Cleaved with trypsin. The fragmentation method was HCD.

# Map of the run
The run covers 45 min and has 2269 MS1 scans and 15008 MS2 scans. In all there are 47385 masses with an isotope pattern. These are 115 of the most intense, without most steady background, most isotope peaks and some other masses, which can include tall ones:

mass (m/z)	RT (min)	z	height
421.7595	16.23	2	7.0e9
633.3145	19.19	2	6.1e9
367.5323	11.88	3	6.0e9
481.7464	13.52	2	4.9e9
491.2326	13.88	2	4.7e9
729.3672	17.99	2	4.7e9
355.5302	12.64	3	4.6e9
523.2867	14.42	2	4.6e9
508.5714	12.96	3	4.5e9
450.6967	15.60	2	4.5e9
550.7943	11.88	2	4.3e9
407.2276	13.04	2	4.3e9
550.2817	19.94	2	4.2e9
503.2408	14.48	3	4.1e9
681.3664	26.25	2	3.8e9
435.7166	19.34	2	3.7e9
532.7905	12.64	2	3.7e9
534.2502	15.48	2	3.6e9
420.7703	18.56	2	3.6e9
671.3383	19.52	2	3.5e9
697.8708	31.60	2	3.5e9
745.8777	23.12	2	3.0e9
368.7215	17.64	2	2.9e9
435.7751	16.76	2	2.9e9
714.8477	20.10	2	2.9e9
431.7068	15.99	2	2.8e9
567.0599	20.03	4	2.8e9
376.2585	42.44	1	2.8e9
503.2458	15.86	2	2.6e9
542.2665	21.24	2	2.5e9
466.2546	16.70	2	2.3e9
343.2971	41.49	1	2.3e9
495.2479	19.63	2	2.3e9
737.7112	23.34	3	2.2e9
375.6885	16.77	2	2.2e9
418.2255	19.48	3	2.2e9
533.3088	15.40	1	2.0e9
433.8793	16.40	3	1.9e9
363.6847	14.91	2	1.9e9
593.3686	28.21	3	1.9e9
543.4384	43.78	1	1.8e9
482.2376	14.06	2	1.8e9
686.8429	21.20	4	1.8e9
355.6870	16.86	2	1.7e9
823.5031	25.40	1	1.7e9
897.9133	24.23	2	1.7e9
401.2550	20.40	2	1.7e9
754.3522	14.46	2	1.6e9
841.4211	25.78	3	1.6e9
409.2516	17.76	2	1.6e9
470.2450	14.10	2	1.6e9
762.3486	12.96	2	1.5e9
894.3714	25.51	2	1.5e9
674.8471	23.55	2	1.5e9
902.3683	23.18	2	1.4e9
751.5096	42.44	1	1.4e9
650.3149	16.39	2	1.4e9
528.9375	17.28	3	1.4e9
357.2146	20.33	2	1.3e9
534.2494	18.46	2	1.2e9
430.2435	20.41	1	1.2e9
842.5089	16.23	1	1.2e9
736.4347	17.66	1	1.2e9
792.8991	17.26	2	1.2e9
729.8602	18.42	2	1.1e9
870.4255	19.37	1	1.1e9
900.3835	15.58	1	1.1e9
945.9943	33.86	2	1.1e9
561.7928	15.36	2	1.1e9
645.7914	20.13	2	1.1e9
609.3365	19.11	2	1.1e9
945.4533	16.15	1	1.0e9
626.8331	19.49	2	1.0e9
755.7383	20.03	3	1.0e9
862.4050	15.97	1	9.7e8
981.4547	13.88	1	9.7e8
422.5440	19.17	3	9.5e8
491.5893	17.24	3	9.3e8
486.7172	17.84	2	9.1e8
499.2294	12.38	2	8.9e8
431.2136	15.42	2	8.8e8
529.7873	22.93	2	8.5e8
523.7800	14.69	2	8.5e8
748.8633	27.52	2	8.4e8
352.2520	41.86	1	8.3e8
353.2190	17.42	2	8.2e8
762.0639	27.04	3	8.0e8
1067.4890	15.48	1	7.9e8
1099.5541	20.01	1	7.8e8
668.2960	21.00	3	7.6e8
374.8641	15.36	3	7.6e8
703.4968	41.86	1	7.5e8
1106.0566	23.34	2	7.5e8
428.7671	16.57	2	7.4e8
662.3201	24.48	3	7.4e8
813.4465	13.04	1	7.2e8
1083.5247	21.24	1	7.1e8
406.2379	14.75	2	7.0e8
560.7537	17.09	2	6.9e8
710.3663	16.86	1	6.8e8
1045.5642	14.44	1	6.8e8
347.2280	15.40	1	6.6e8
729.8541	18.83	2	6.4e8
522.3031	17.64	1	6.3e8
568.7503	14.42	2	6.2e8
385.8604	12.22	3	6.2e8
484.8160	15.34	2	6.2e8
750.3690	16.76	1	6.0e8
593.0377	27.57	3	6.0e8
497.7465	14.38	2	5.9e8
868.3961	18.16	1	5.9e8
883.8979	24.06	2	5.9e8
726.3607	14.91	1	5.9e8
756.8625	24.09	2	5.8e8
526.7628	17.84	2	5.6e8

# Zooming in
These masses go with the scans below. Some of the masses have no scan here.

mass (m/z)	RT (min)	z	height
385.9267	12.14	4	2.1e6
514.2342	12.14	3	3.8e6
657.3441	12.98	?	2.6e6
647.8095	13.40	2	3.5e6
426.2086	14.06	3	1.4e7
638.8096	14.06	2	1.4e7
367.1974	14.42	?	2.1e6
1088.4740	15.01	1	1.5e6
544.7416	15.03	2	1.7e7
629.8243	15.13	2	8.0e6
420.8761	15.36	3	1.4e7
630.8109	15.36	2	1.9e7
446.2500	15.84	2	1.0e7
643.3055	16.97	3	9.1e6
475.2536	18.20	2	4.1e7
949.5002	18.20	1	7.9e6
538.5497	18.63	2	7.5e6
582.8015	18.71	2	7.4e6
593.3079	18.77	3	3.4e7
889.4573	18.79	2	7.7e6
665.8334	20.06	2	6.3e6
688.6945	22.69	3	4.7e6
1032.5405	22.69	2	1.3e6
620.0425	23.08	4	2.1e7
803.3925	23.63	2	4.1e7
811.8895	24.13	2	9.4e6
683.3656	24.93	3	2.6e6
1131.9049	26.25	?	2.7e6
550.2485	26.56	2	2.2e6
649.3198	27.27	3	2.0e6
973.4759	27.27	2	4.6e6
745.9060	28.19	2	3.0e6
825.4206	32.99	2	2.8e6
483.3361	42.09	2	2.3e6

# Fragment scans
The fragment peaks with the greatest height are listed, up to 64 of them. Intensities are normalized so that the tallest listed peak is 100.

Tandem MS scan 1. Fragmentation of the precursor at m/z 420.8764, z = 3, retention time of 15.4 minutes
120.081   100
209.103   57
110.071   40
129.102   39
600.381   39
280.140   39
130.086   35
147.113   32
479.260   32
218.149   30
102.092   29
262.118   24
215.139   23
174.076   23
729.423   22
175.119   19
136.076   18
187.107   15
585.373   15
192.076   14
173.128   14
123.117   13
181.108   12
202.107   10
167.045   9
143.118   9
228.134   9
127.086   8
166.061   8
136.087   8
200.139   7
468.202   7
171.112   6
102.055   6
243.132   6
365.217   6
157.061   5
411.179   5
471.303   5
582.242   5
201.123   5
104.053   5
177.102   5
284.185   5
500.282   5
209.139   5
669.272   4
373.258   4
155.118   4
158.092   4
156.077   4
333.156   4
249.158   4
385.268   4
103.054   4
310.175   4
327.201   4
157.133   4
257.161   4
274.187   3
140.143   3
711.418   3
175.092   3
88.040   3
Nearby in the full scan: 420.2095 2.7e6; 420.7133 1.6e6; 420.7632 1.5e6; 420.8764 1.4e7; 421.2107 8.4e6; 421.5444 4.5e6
Annotation:
147.113 y1
218.149 y2
365.217 y3
479.260 y5
209.103 b2
280.140 b3
411.179 b4
468.202 b5
582.242 b6
669.272 b7
129.102 y1-H2O
130.086 y1-NH3
200.139 y2-H2O
201.123 y2-NH3
181.108 a2
143.118 int(LG-CO)
171.112 int(LG)
228.134 int(LGG)
262.118 int(GGF)
333.156 int(GGFA)
104.053 immonium M
110.071 immonium H
120.081 immonium F
Best match: AHAMGNSLGGFAK
Confidence: near certain, 99%
Close rivals: none

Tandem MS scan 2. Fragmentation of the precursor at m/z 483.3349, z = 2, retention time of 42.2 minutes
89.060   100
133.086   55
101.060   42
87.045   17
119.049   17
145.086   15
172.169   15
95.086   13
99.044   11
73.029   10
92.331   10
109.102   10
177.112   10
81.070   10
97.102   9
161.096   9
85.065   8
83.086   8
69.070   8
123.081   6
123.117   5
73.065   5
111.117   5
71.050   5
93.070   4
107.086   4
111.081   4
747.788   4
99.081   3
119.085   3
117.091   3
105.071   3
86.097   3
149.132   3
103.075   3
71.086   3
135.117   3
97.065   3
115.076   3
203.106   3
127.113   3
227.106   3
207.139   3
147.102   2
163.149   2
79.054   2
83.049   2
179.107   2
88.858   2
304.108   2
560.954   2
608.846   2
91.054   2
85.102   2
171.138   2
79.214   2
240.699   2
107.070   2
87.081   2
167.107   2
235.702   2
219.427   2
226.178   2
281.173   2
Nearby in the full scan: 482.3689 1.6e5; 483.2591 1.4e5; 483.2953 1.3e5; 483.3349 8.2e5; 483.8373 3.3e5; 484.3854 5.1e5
Annotation: nothing assigned
Best match: no peptide assigned

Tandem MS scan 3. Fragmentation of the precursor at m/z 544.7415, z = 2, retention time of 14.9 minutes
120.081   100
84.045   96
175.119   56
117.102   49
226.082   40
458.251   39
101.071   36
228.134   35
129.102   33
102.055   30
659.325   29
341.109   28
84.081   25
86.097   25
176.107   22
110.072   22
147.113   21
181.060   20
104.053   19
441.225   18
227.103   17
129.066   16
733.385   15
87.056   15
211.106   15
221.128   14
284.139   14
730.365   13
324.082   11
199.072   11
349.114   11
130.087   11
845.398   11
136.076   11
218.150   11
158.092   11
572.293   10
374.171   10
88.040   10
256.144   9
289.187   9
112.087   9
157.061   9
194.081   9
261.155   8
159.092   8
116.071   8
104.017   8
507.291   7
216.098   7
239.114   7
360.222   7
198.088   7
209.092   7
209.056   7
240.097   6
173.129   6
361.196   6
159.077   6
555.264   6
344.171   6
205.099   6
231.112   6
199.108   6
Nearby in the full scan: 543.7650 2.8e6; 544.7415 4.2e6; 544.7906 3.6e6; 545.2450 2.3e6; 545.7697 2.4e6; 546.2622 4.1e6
Annotation:
175.119 y1
361.196 y2
458.251 y3
572.293 y4
659.325 y5
730.365 y6
845.398 y7
158.092 y1-NH3
344.171 y2-NH3
441.225 y3-NH3
555.264 y4-NH3
226.082 b2-H2O
341.109 b3-H2O
102.055 a1
216.098 a2
84.045 immonium E-H2O
87.056 immonium N
88.040 immonium D
112.087 immonium R-NH3
159.092 immonium W
Best match: ENDASNPWR
Confidence: near certain, 99%
Close rivals: none

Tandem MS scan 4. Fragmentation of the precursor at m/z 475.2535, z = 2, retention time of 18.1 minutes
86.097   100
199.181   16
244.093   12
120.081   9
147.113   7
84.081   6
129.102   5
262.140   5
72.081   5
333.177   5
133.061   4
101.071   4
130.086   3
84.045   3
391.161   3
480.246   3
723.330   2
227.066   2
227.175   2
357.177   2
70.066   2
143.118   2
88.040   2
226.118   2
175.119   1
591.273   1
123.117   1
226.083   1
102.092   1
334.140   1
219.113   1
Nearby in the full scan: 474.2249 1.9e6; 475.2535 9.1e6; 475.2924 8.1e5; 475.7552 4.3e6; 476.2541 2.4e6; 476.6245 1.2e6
Annotation:
147.113 y1
262.140 y2
333.177 y3
480.246 y4
723.330 y6
227.175 b2
129.102 y1-H2O
130.086 y1-NH3
591.273 y5-NH3
199.181 a2
219.113 int(FA)
244.093 int(DQ)
334.140 int(FAD)
357.177 int(LDQ)
391.161 int(DQF)
84.045 immonium Q-NH3
84.081 immonium K-NH3
86.097 immonium L/I
88.040 immonium D
101.071 immonium Q
120.081 immonium F
Best match: LLDQFADK
Confidence: near certain, 99%
Close rivals: none

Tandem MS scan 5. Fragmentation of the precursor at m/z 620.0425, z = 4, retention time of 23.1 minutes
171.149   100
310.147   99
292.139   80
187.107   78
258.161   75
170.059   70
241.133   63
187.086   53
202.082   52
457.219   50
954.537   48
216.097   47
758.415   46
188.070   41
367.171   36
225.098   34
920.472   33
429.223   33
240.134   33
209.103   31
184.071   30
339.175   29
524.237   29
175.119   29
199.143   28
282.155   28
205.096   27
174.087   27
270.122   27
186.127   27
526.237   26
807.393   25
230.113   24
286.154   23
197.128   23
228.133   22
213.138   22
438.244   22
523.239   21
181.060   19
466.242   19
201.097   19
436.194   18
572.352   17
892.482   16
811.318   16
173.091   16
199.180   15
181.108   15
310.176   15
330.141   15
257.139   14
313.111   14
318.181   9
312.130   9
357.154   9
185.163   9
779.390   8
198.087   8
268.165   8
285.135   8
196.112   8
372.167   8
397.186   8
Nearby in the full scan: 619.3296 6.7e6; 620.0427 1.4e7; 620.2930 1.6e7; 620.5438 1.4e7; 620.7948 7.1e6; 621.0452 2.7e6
Annotation: nothing assigned
Best match: unassigned

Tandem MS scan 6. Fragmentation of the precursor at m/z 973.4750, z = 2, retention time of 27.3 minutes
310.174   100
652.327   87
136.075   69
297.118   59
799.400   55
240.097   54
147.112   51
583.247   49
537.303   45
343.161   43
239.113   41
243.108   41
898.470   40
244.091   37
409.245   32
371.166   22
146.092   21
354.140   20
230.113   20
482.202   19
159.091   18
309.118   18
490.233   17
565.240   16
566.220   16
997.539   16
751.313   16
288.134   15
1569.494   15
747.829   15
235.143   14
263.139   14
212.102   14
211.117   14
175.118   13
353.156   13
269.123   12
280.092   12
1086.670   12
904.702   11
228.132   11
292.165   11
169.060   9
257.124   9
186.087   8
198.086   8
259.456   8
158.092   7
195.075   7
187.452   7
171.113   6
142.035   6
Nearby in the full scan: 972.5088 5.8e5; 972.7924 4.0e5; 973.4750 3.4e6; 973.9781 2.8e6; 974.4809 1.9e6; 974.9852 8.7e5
Annotation:
147.112 y1
310.174 y2
409.245 y3
537.303 y5
652.327 y6
799.400 y7
898.470 y8
997.539 y9
257.124 b2
371.166 b4
292.165 y2-H2O
239.113 b2-H2O
240.097 b2-NH3
297.118 b3-NH3
353.156 b4-H2O
354.140 b4-NH3
482.202 b5-NH3
583.247 b6-NH3
158.092 int(QG-CO)
171.113 int(AV)
186.087 int(QG)
212.102 int(QT-H2O)
228.132 int(GAV)
230.113 int(QT)
235.143 int(YV-CO)
243.108 int(QGG)
244.091 int(N[Deamidated]GA)
263.139 int(YV)
288.134 int(TW)
343.161 int(N[Deamidated]GAV)
136.075 immonium Y
159.091 immonium W
Best match: QQGGQTWYVVFN[Deamidated]GAVYK
Confidence: near certain, 99%
Close rivals: none

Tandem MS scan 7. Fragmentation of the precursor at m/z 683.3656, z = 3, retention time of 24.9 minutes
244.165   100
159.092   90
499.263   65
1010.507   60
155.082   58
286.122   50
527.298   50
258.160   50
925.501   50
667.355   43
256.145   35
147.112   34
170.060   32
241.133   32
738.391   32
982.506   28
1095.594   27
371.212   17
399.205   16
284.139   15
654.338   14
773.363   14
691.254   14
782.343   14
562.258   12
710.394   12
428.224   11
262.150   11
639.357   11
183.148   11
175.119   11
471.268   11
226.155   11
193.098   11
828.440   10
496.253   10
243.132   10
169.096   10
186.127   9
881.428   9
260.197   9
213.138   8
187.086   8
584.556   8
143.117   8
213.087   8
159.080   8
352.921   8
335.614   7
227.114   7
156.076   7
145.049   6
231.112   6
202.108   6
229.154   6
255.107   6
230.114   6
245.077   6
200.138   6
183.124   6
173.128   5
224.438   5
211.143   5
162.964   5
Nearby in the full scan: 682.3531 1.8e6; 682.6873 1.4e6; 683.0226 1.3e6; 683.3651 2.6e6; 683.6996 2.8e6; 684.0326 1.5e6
Annotation:
147.112 y1
244.165 y2
527.298 y4
828.440 y7
925.501 y8
1095.594 y10
428.224 b4
499.263 b5
667.355 b7
738.391 b8
1010.507 b12
226.155 y2-H2O
241.133 b5-H2O 2+
471.268 a5
639.357 a7
710.394 a8
982.506 a12
155.082 int(PG)
169.096 int(AP)
183.148 int(IP-CO)
211.143 int(IP)
230.114 int(ATG)
256.145 int(PW-CO)
284.139 int(PW)
286.122 int(PGM)
399.205 int(IPGM)
159.092 immonium W
Best match: RAEAAPAATGGGIPGMLPWPK
Confidence: near certain, 99%
Close rivals: none

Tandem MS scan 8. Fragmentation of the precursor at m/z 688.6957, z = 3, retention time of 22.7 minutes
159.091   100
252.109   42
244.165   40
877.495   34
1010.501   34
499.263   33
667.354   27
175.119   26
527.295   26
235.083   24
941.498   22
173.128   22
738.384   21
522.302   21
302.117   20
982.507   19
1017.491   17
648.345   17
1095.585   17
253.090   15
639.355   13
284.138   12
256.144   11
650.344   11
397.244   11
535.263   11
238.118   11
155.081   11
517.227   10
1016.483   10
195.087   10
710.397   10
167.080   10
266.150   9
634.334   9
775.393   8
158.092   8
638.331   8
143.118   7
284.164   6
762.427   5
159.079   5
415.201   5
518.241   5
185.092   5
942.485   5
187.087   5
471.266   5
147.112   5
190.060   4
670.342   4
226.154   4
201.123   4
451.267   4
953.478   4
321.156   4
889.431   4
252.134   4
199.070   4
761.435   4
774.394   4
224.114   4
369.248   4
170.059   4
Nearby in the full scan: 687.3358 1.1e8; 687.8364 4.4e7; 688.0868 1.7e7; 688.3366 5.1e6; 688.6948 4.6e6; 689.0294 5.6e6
Compared with scan 7, this peptide measures about 15.99 Da heavier. Shared peaks include scan 7's b5, b7, b8, b12, y1, y2 and y4. Moved by the same mass: that scan's y8 to 941.498.
Annotation:
147.112 y1
244.165 y2
527.295 y4
941.498 y8
499.263 b5
667.354 b7
738.384 b8
953.478 b11
1010.501 b12
226.154 y2-H2O
877.495 y8-CH4SO
471.266 a5
639.355 a7
710.397 a8
982.507 a12
302.117 int(PGM[Oxidation])
415.201 int(IPGM[Oxidation])
159.091 immonium W
Best match: RAEAAPAATGGGIPGM[Oxidation]LPWPK
Confidence: very likely, 90%
Close rivals: none

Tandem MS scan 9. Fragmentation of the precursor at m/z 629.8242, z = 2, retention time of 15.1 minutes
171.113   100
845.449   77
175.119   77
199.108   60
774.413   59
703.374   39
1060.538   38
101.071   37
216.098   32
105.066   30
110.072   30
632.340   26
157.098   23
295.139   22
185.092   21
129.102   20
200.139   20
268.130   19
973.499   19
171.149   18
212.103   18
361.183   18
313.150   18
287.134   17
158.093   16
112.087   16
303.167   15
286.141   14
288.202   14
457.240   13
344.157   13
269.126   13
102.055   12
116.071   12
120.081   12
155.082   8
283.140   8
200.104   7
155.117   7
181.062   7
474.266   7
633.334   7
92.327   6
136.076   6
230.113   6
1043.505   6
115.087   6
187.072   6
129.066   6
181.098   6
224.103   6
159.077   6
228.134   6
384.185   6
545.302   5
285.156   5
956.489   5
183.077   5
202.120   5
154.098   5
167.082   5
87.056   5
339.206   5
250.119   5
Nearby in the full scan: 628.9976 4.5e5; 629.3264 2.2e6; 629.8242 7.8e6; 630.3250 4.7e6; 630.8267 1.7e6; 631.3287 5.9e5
Annotation:
175.119 y1
361.183 y3
474.266 y4
545.302 y5
632.340 y6
703.374 y7
774.413 y8
845.449 y9
973.499 y10
1060.538 y11
199.108 b2
286.141 b3
158.093 y1-NH3
287.134 y2-NH3
344.157 y3-NH3
457.240 y4-NH3
956.489 y10-NH3
1043.505 y11-NH3
181.098 b2-H2O
268.130 b3-H2O
171.113 a2
157.098 int(PS-CO)
159.077 int(AS)
167.082 int(PS-H2O)
185.092 int(PS)
187.072 int(GE)
200.104 int(QA)
212.103 int(AAS-H2O)
216.098 int(SQ)
230.113 int(AAS)
295.139 int(PSQ-H2O)
313.150 int(PSQ)
384.185 int(PSQA)
101.071 immonium Q
102.055 immonium E
112.087 immonium R-NH3
Best match: TPSQAAASAIGER
Confidence: near certain, 99%
Close rivals: none

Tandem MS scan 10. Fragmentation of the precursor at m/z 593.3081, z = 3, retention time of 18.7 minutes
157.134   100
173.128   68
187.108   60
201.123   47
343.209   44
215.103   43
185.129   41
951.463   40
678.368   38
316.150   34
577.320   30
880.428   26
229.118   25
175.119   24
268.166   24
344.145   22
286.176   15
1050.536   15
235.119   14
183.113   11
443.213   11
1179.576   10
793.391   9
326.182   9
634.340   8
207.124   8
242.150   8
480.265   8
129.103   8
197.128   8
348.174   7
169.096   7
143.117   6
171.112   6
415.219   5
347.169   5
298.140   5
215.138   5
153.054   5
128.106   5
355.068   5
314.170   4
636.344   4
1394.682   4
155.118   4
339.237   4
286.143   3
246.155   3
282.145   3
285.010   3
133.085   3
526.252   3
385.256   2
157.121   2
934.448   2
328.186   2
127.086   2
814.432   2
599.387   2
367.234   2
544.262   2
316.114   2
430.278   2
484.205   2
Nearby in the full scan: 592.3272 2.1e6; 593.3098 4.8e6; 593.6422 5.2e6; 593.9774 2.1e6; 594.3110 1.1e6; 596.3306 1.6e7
Annotation:
175.119 y1
246.155 y2
343.209 y3
480.265 y4
577.320 y5
678.368 y6
793.391 y7
880.428 y8
951.463 y9
1050.536 y10
1179.576 y11
185.129 b2
286.176 b3
326.182 y3-NH3
268.166 b3-H2O
367.234 b4-H2O
157.134 a2
143.117 int(VA-CO)
169.096 int(PA)
171.112 int(VA)
173.128 int(TV-CO)
183.113 int(TV-H2O)
187.108 int(VD-CO)
197.128 int(IT-H2O)
201.123 int(TV)
207.124 int(PH-CO)
215.103 int(VD)
215.138 int(IT)
229.118 int(VE)
235.119 int(PH)
298.140 int(TVD-H2O)
314.170 int(VDV)
316.150 int(TVD)
328.186 int(VEV)
344.145 int(DVE)
415.219 int(TVDV)
443.213 int(VDVE)
Best match: AITVDVEVASDTPHPAR
Confidence: near certain, 99%
Close rivals: none

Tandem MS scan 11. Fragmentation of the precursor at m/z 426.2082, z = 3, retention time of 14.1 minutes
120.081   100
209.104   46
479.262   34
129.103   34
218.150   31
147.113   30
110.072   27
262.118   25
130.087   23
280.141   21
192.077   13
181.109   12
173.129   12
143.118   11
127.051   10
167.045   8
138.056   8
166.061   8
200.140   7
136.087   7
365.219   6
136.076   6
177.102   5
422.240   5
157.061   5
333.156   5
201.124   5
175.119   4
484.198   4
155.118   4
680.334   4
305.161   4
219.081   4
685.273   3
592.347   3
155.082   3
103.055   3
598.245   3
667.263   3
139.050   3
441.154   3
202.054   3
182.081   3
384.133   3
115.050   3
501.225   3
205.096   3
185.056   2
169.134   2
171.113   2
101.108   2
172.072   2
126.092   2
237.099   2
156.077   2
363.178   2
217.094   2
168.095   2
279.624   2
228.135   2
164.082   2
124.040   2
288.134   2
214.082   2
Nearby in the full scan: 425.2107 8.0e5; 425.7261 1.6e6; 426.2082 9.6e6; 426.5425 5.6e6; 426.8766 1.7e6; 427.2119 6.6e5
Compared with scan 1, the neutral mass is about 16.00 Da heavier. Recurring here: that scan's b2, b3, y1, y2, y3 and y5. Moved by the same mass: that scan's b5 to 484.198, b6 to 598.245, b7 to 685.273.
Annotation:
147.113 y1
218.150 y2
365.219 y3
422.240 y4
479.262 y5
592.347 y6
209.104 b2
280.141 b3
484.198 b5
598.245 b6
685.273 b7
129.103 y1-H2O
130.087 y1-NH3
200.140 y2-H2O
201.124 y2-NH3
363.178 b4-CH4SO
667.263 b7-H2O
181.109 a2
115.050 int(GG)
143.118 int(LG-CO)
171.113 int(LG)
172.072 int(GN)
177.102 int(GF-CO)
205.096 int(GF)
219.081 int(AM[Oxidation])
228.135 int(LGG)
262.118 int(GGF)
333.156 int(GGFA)
101.108 immonium K
110.072 immonium H
120.081 immonium F
Best match: AHAM[Oxidation]GNSLGGFAK
Confidence: near certain, 99%
Close rivals: none

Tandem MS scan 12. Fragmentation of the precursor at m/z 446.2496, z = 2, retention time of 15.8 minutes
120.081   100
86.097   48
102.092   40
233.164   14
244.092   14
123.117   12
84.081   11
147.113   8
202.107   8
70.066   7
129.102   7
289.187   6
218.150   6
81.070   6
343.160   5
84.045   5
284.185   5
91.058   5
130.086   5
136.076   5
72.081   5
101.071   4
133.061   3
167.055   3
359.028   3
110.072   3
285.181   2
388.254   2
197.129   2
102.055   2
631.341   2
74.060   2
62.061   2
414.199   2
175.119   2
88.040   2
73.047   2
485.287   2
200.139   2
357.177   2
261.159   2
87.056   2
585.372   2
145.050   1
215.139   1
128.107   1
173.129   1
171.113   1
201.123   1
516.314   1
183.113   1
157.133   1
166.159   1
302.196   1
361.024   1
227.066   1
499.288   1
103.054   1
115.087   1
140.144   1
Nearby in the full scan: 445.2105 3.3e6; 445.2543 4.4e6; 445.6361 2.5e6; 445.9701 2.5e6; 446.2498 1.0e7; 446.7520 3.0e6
Annotation:
147.113 y1
218.150 y2
289.187 y3
388.254 y4
516.314 y5
631.341 y6
261.159 b2
129.102 y1-H2O
130.086 y1-NH3
200.139 y2-H2O
201.123 y2-NH3
499.288 y5-NH3
233.164 a2
171.113 int(VA)
244.092 int(DQ)
343.160 int(DQV)
357.177 int(LDQ)
414.199 int(DQVA)
72.081 immonium V
84.045 immonium Q-NH3
84.081 immonium K-NH3
86.097 immonium L/I
88.040 immonium D
101.071 immonium Q
120.081 immonium F
Best match: FLDQVAAK
Confidence: near certain, 99%
Close rivals: none

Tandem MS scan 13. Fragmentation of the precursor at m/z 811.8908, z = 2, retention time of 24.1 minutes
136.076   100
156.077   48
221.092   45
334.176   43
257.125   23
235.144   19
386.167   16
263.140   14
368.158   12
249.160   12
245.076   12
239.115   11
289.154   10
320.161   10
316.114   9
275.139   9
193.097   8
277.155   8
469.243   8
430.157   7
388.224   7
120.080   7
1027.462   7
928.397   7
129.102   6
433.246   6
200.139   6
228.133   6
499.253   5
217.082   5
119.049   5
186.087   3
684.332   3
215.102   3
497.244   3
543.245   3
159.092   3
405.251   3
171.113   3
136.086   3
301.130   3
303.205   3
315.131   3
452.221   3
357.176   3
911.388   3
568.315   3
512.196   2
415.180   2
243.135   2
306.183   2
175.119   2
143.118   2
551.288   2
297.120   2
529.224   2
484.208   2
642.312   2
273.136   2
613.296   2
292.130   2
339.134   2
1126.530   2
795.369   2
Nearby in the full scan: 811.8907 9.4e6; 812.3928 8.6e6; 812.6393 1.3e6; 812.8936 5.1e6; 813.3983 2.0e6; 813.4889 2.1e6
Annotation:
156.077 y1
257.125 y2
386.167 y3
499.253 y4
613.296 y5
684.332 y6
928.397 y8
1027.462 y9
1126.530 y10
221.092 b2
334.176 b3
497.244 b4
239.115 y2-H2O
368.158 y3-H2O
795.369 y7-H2O
193.097 a2
306.183 a3
469.243 a4
143.118 int(GL-CO)
171.113 int(GL)
186.087 int(AN)
200.139 int(NI-CO)
215.102 int(VD)
217.082 int(DE-CO)
228.133 int(NI)
235.144 int(YV-CO)
243.135 int(IE)
245.076 int(DE)
249.160 int(LY-CO)
263.140 int(YV)
277.155 int(LY)
297.120 int(EAN-H2O)
315.131 int(EAN)
316.114 int(DEA)
357.176 int(NIE)
415.180 int(VDEA)
430.157 int(DEAN)
433.246 int(GLYV)
136.076 immonium Y
Best match: YGLYVVDEANIETH
Confidence: near certain, 99%
Close rivals: none

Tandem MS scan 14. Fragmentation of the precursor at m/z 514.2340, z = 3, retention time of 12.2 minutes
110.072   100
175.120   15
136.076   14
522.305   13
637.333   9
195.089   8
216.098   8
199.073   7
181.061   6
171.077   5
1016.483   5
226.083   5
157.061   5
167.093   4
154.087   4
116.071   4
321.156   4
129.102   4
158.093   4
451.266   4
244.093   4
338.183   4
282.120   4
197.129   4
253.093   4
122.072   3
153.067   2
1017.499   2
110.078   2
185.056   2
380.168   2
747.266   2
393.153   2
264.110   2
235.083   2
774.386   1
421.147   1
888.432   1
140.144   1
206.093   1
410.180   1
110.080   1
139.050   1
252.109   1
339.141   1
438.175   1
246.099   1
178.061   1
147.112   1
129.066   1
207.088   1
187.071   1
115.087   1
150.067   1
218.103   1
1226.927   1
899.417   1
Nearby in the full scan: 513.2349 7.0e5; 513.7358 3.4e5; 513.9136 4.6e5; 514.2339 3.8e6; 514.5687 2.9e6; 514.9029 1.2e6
Annotation:
175.120 y1
338.183 y2
451.266 y3
522.305 y4
637.333 y5
774.386 y6
888.432 y7
1016.483 y9
244.093 b2
158.093 y1-NH3
321.156 y2-NH3
226.083 b2-H2O
216.098 a2
129.066 int(GA)
167.093 int(GH-CO)
187.071 int(DA)
195.089 int(GH)
252.109 int(NH)
253.093 int(HD)
264.110 int(SGH-H2O)
282.120 int(SGH)
339.141 int(SGHG)
380.168 int(HGAN)
438.175 int(ANHD)
110.072 immonium H
136.076 immonium Y
Best match: NESGHGANHDALYR
Confidence: near certain, 99%
Close rivals: none

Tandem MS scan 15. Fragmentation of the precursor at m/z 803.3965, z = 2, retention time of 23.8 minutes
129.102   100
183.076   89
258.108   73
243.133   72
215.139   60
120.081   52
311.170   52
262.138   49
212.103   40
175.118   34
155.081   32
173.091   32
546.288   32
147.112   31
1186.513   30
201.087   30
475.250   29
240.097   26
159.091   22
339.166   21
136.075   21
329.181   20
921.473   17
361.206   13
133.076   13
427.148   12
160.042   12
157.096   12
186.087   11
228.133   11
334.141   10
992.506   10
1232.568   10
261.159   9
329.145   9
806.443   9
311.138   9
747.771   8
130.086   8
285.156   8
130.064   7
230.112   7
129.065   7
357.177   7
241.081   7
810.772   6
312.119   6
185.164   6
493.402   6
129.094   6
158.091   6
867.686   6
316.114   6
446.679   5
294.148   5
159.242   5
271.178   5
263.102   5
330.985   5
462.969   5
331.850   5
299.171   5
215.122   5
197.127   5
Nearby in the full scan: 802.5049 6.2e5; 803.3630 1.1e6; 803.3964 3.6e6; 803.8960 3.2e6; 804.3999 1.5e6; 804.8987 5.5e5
Annotation:
147.112 y1
262.138 y2
361.206 y3
475.250 y4
546.288 y5
806.443 y7
921.473 y8
992.506 y9
201.087 b2
258.108 b3
357.177 b4
129.102 y1-H2O
130.086 y1-NH3
1232.568 y11-NH3
183.076 b2-H2O
240.097 b3-H2O
339.166 b4-H2O
173.091 a2
230.112 a3
329.181 a4
129.065 int(AG)
157.096 int(GV)
158.091 int(AN-CO)
186.087 int(AN)
228.133 int(VQ)
261.159 int(FL)
263.102 int(DF)
285.156 int(GVQ)
299.171 int(LAN)
316.114 int(EAD)
329.145 int(QEA)
334.141 int(ADF)
120.081 immonium F
Best match: EAGVQEADFLANVDK
Confidence: very likely, 90%
Close rivals: none

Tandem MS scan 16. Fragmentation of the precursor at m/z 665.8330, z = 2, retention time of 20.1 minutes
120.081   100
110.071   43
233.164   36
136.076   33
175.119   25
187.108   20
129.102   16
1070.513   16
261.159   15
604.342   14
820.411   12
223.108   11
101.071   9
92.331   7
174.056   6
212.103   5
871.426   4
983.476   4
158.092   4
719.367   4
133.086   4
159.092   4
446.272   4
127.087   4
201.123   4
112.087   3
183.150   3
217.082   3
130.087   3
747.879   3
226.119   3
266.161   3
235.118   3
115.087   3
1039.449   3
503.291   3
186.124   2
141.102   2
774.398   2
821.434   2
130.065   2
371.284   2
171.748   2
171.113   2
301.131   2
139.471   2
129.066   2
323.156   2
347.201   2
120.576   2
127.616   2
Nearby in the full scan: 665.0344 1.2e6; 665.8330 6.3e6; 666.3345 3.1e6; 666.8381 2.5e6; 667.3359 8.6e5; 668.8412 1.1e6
Annotation:
175.119 y1
503.291 y4
604.342 y5
719.367 y6
820.411 y7
983.476 y8
1070.513 y9
261.159 b2
158.092 y1-NH3
233.164 a2
201.123 int(IS)
217.082 int(TD)
101.071 immonium Q
112.087 immonium R-NH3
120.081 immonium F
136.076 immonium Y
Best match: LFSYTDTQISR
Confidence: near certain, 99%
Close rivals: none

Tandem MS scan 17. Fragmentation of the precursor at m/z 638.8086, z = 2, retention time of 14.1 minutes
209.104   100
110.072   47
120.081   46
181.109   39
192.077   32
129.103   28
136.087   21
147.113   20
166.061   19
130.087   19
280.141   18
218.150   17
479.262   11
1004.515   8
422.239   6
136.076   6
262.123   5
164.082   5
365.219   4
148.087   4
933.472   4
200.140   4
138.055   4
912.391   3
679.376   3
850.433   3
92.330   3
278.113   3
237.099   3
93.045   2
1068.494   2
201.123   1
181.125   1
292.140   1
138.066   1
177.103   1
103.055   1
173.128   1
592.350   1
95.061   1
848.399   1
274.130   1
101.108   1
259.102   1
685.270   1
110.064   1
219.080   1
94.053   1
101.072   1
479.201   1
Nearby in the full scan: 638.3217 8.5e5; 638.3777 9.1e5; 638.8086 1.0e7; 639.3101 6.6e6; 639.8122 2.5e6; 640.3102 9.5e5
The same neutral mass as scan 11, in a different charge state and at about the same time. The peaks in common include that scan's b3, b7, y1, y2, y3, y4, y5 and y6.
Annotation:
147.113 y1
218.150 y2
365.219 y3
422.239 y4
479.262 y5
592.350 y6
679.376 y7
850.433 y9
209.104 b2
280.141 b3
685.270 b7
912.391 b10
129.103 y1-H2O
130.087 y1-NH3
200.140 y2-H2O
201.123 y2-NH3
1004.515 y11-CH4SO
848.399 b10-CH4SO
181.109 a2
219.080 int(AM[Oxidation])
259.102 int(GNS)
101.108 immonium K
110.072 immonium H
120.081 immonium F
Best match: AHAM[Oxidation]GNSLGGFAK
Confidence: near certain, 99%
Close rivals: none

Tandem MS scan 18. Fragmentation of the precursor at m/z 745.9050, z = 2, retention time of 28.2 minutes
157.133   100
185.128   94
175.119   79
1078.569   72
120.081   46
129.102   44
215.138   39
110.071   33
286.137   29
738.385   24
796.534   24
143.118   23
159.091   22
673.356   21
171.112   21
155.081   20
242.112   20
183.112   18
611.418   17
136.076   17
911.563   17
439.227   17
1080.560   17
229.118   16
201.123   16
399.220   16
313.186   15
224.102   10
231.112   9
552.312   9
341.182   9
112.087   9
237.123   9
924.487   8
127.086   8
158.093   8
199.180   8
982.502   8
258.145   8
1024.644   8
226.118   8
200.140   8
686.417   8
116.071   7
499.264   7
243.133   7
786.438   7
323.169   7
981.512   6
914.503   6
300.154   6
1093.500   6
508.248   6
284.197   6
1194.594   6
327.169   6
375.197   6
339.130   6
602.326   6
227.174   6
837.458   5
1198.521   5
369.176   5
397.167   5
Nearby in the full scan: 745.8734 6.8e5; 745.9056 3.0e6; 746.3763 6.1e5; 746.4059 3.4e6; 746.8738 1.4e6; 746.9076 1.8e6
Annotation:
175.119 y1
439.227 y3
552.312 y4
738.385 y5
837.458 y6
924.487 y7
981.512 y8
1078.569 y9
185.128 b2
158.093 y1-NH3
157.133 a2
127.086 int(PG-CO)
155.081 int(PG)
201.123 int(LD-CO)
215.138 int(IT)
224.102 int(PGS-H2O)
229.118 int(LD)
242.112 int(PGS)
300.154 int(ALD)
341.182 int(PGSV)
112.087 immonium R-NH3
136.076 immonium Y
159.091 immonium W
Best match: LALDPGSVWITYR
Confidence: near certain, 99%
Close rivals: none

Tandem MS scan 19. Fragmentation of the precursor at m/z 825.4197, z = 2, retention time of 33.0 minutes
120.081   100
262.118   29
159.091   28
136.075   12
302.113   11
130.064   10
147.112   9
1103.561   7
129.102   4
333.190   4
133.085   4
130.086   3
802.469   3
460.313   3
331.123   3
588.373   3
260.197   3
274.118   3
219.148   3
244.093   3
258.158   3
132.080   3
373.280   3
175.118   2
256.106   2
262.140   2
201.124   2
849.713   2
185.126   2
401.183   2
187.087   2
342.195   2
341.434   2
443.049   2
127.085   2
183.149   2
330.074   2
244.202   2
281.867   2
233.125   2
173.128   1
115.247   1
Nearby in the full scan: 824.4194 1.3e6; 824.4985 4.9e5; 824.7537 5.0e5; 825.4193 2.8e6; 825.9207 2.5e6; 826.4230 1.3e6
Annotation:
147.112 y1
260.197 y2
373.280 y3
460.313 y4
588.373 y5
802.469 y7
1103.561 y9
262.118 b3
129.102 y1-H2O
130.086 y1-NH3
173.128 int(SL-CO)
201.124 int(SL)
244.093 int(DQ)
274.118 int(WD-CO)
302.113 int(WD)
331.123 int(DQS)
401.183 int(VWD)
120.081 immonium F
159.091 immonium W
Best match: GGFVWDWVDQSLIK
Confidence: near certain, 99%
Close rivals: none

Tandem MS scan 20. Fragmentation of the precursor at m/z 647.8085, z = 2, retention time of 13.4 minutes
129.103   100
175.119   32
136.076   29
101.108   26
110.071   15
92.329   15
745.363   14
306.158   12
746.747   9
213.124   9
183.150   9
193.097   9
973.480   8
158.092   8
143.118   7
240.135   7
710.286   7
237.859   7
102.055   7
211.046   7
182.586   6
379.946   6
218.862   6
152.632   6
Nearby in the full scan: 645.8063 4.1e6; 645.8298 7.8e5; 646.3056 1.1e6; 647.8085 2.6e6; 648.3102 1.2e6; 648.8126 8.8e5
Annotation:
175.119 y1
306.158 y2
710.286 y6
158.092 y1-NH3
745.363 y7-CH4SO
973.480 y9-CH4SO
240.135 b2-H2O
101.108 a1
102.055 immonium E
Best match: KEEVVGAEM[Oxidation]MR
Confidence: likely, 75%
Close rivals: KEEVVGAEMM[Oxidation]R [long shot, 15%]
The fragments leave the site open.

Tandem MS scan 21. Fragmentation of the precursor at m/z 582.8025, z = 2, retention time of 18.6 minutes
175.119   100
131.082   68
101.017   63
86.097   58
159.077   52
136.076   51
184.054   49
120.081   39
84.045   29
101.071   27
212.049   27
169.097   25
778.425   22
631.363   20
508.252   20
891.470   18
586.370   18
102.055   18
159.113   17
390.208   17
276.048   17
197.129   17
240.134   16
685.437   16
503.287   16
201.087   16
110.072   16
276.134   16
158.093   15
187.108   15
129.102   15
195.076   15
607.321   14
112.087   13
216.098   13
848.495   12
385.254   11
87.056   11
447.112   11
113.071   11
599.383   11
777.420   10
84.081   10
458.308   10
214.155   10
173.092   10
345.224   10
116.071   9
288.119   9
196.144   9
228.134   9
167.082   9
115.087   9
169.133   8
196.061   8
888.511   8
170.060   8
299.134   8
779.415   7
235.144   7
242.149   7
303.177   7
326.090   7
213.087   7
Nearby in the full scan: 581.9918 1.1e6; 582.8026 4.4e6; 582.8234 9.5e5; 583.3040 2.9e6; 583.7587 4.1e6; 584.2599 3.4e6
Annotation:
175.119 y1
303.177 y3
390.208 y4
503.287 y5
631.363 y6
778.425 y7
187.108 b2
158.093 y1-NH3
169.097 b2-H2O
240.134 b3-H2O
159.113 a2
216.098 int(SAG)
288.119 int(SAE)
84.045 immonium E-H2O
86.097 immonium L/I
101.071 immonium Q
102.055 immonium E
112.087 immonium R-NH3
120.081 immonium F
Best match: VSAEFQLSAGR
Confidence: near certain, 99%
Close rivals: none

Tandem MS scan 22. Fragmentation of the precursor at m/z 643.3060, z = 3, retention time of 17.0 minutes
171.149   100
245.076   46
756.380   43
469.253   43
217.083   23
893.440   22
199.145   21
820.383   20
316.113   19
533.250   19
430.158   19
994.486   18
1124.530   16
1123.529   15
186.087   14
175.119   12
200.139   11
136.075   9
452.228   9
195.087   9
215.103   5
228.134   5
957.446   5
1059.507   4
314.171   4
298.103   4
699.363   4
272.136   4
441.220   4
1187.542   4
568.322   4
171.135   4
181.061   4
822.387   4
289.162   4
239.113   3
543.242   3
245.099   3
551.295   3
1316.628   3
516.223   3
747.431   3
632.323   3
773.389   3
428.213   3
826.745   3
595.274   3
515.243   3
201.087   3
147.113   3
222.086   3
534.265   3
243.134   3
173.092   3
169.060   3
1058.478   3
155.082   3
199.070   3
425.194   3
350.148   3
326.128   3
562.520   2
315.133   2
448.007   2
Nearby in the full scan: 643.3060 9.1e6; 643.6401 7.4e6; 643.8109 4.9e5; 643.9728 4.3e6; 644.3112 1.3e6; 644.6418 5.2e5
Annotation:
175.119 y1
289.162 y2
533.250 y4
632.323 y5
820.383 y7
957.446 y8
1058.478 y9
1187.542 y10
199.145 b2
314.171 b3
272.136 y2-NH3
469.253 y4-CH4SO
515.243 y4-H2O
516.223 y4-NH3
568.322 y5-CH4SO
699.363 y6-CH4SO
756.380 y7-CH4SO
893.440 y8-CH4SO
994.486 y9-CH4SO
1123.529 y10-CH4SO
171.149 a2
298.103 int(DEA-H2O)
315.133 int(EAN)
316.113 int(DEA)
326.128 int(HGM)
425.194 int(HGMV)
428.213 int(EANI)
430.158 int(DEAN)
1124.530 y10-CH4SO iso1
Best match: VVDEANIETHGMVPM[Oxidation]NR
Confidence: near certain, 98%
Close rivals: none

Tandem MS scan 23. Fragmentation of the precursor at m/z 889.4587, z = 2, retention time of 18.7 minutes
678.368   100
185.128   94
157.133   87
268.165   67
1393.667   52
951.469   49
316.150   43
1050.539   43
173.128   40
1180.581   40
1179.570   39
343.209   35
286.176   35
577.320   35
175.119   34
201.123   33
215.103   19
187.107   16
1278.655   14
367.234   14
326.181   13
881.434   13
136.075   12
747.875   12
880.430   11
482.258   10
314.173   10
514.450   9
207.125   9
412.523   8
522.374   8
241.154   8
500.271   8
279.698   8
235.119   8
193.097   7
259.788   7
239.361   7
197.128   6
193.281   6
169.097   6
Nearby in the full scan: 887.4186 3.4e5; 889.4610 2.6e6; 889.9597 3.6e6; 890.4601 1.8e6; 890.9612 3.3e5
Same neutral mass as scan 10, at another charge and at about the same time. The peaks in common include scan 10's y1, y3, y5, y6, y8, y9, y10 and y11.
Annotation:
175.119 y1
343.209 y3
577.320 y5
678.368 y6
880.430 y8
951.469 y9
1050.539 y10
1179.570 y11
1278.655 y12
1393.667 y13
185.128 b2
286.176 b3
500.271 b5
326.181 y3-NH3
268.165 b3-H2O
367.234 b4-H2O
482.258 b5-H2O
157.133 a2
169.097 int(PA)
173.128 int(TV-CO)
187.107 int(VD-CO)
201.123 int(TV)
207.125 int(PH-CO)
215.103 int(VD)
235.119 int(PH)
314.173 int(VDV)
316.150 int(TVD)
1180.581 y11 iso1
Best match: AITVDVEVASDTPHPAR
Confidence: near certain, 99%
Close rivals: none

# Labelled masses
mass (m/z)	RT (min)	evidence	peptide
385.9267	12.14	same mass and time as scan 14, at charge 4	NESGHGANHDALYR
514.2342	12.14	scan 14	NESGHGANHDALYR
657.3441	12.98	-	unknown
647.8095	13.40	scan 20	KEEVVGAEM[Oxidation]MR (site uncertain)
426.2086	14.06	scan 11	AHAM[Oxidation]GNSLGGFAK
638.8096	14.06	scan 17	AHAM[Oxidation]GNSLGGFAK
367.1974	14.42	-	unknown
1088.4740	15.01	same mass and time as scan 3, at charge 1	ENDASNPWR
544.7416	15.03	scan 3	ENDASNPWR
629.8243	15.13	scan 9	TPSQAAASAIGER
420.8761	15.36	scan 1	AHAMGNSLGGFAK
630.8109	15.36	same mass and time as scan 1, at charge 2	AHAMGNSLGGFAK
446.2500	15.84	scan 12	FLDQVAAK
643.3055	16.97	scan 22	VVDEANIETHGMVPM[Oxidation]NR
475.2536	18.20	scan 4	LLDQFADK
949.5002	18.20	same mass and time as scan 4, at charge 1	LLDQFADK
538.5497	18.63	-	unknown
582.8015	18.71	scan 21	VSAEFQLSAGR
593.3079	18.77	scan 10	AITVDVEVASDTPHPAR
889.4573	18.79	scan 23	AITVDVEVASDTPHPAR
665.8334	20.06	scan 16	LFSYTDTQISR
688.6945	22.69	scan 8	RAEAAPAATGGGIPGM[Oxidation]LPWPK
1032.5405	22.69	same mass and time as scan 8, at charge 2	RAEAAPAATGGGIPGM[Oxidation]LPWPK
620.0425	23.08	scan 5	unknown
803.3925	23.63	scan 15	EAGVQEADFLANVDK
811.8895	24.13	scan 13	YGLYVVDEANIETH
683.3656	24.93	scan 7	RAEAAPAATGGGIPGMLPWPK
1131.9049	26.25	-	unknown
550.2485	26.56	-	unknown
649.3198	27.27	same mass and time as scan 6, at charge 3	QQGGQTWYVVFN[Deamidated]GAVYK
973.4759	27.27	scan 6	QQGGQTWYVVFN[Deamidated]GAVYK
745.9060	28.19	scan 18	LALDPGSVWITYR
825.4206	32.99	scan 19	GGFVWDWVDQSLIK
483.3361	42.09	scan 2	unknown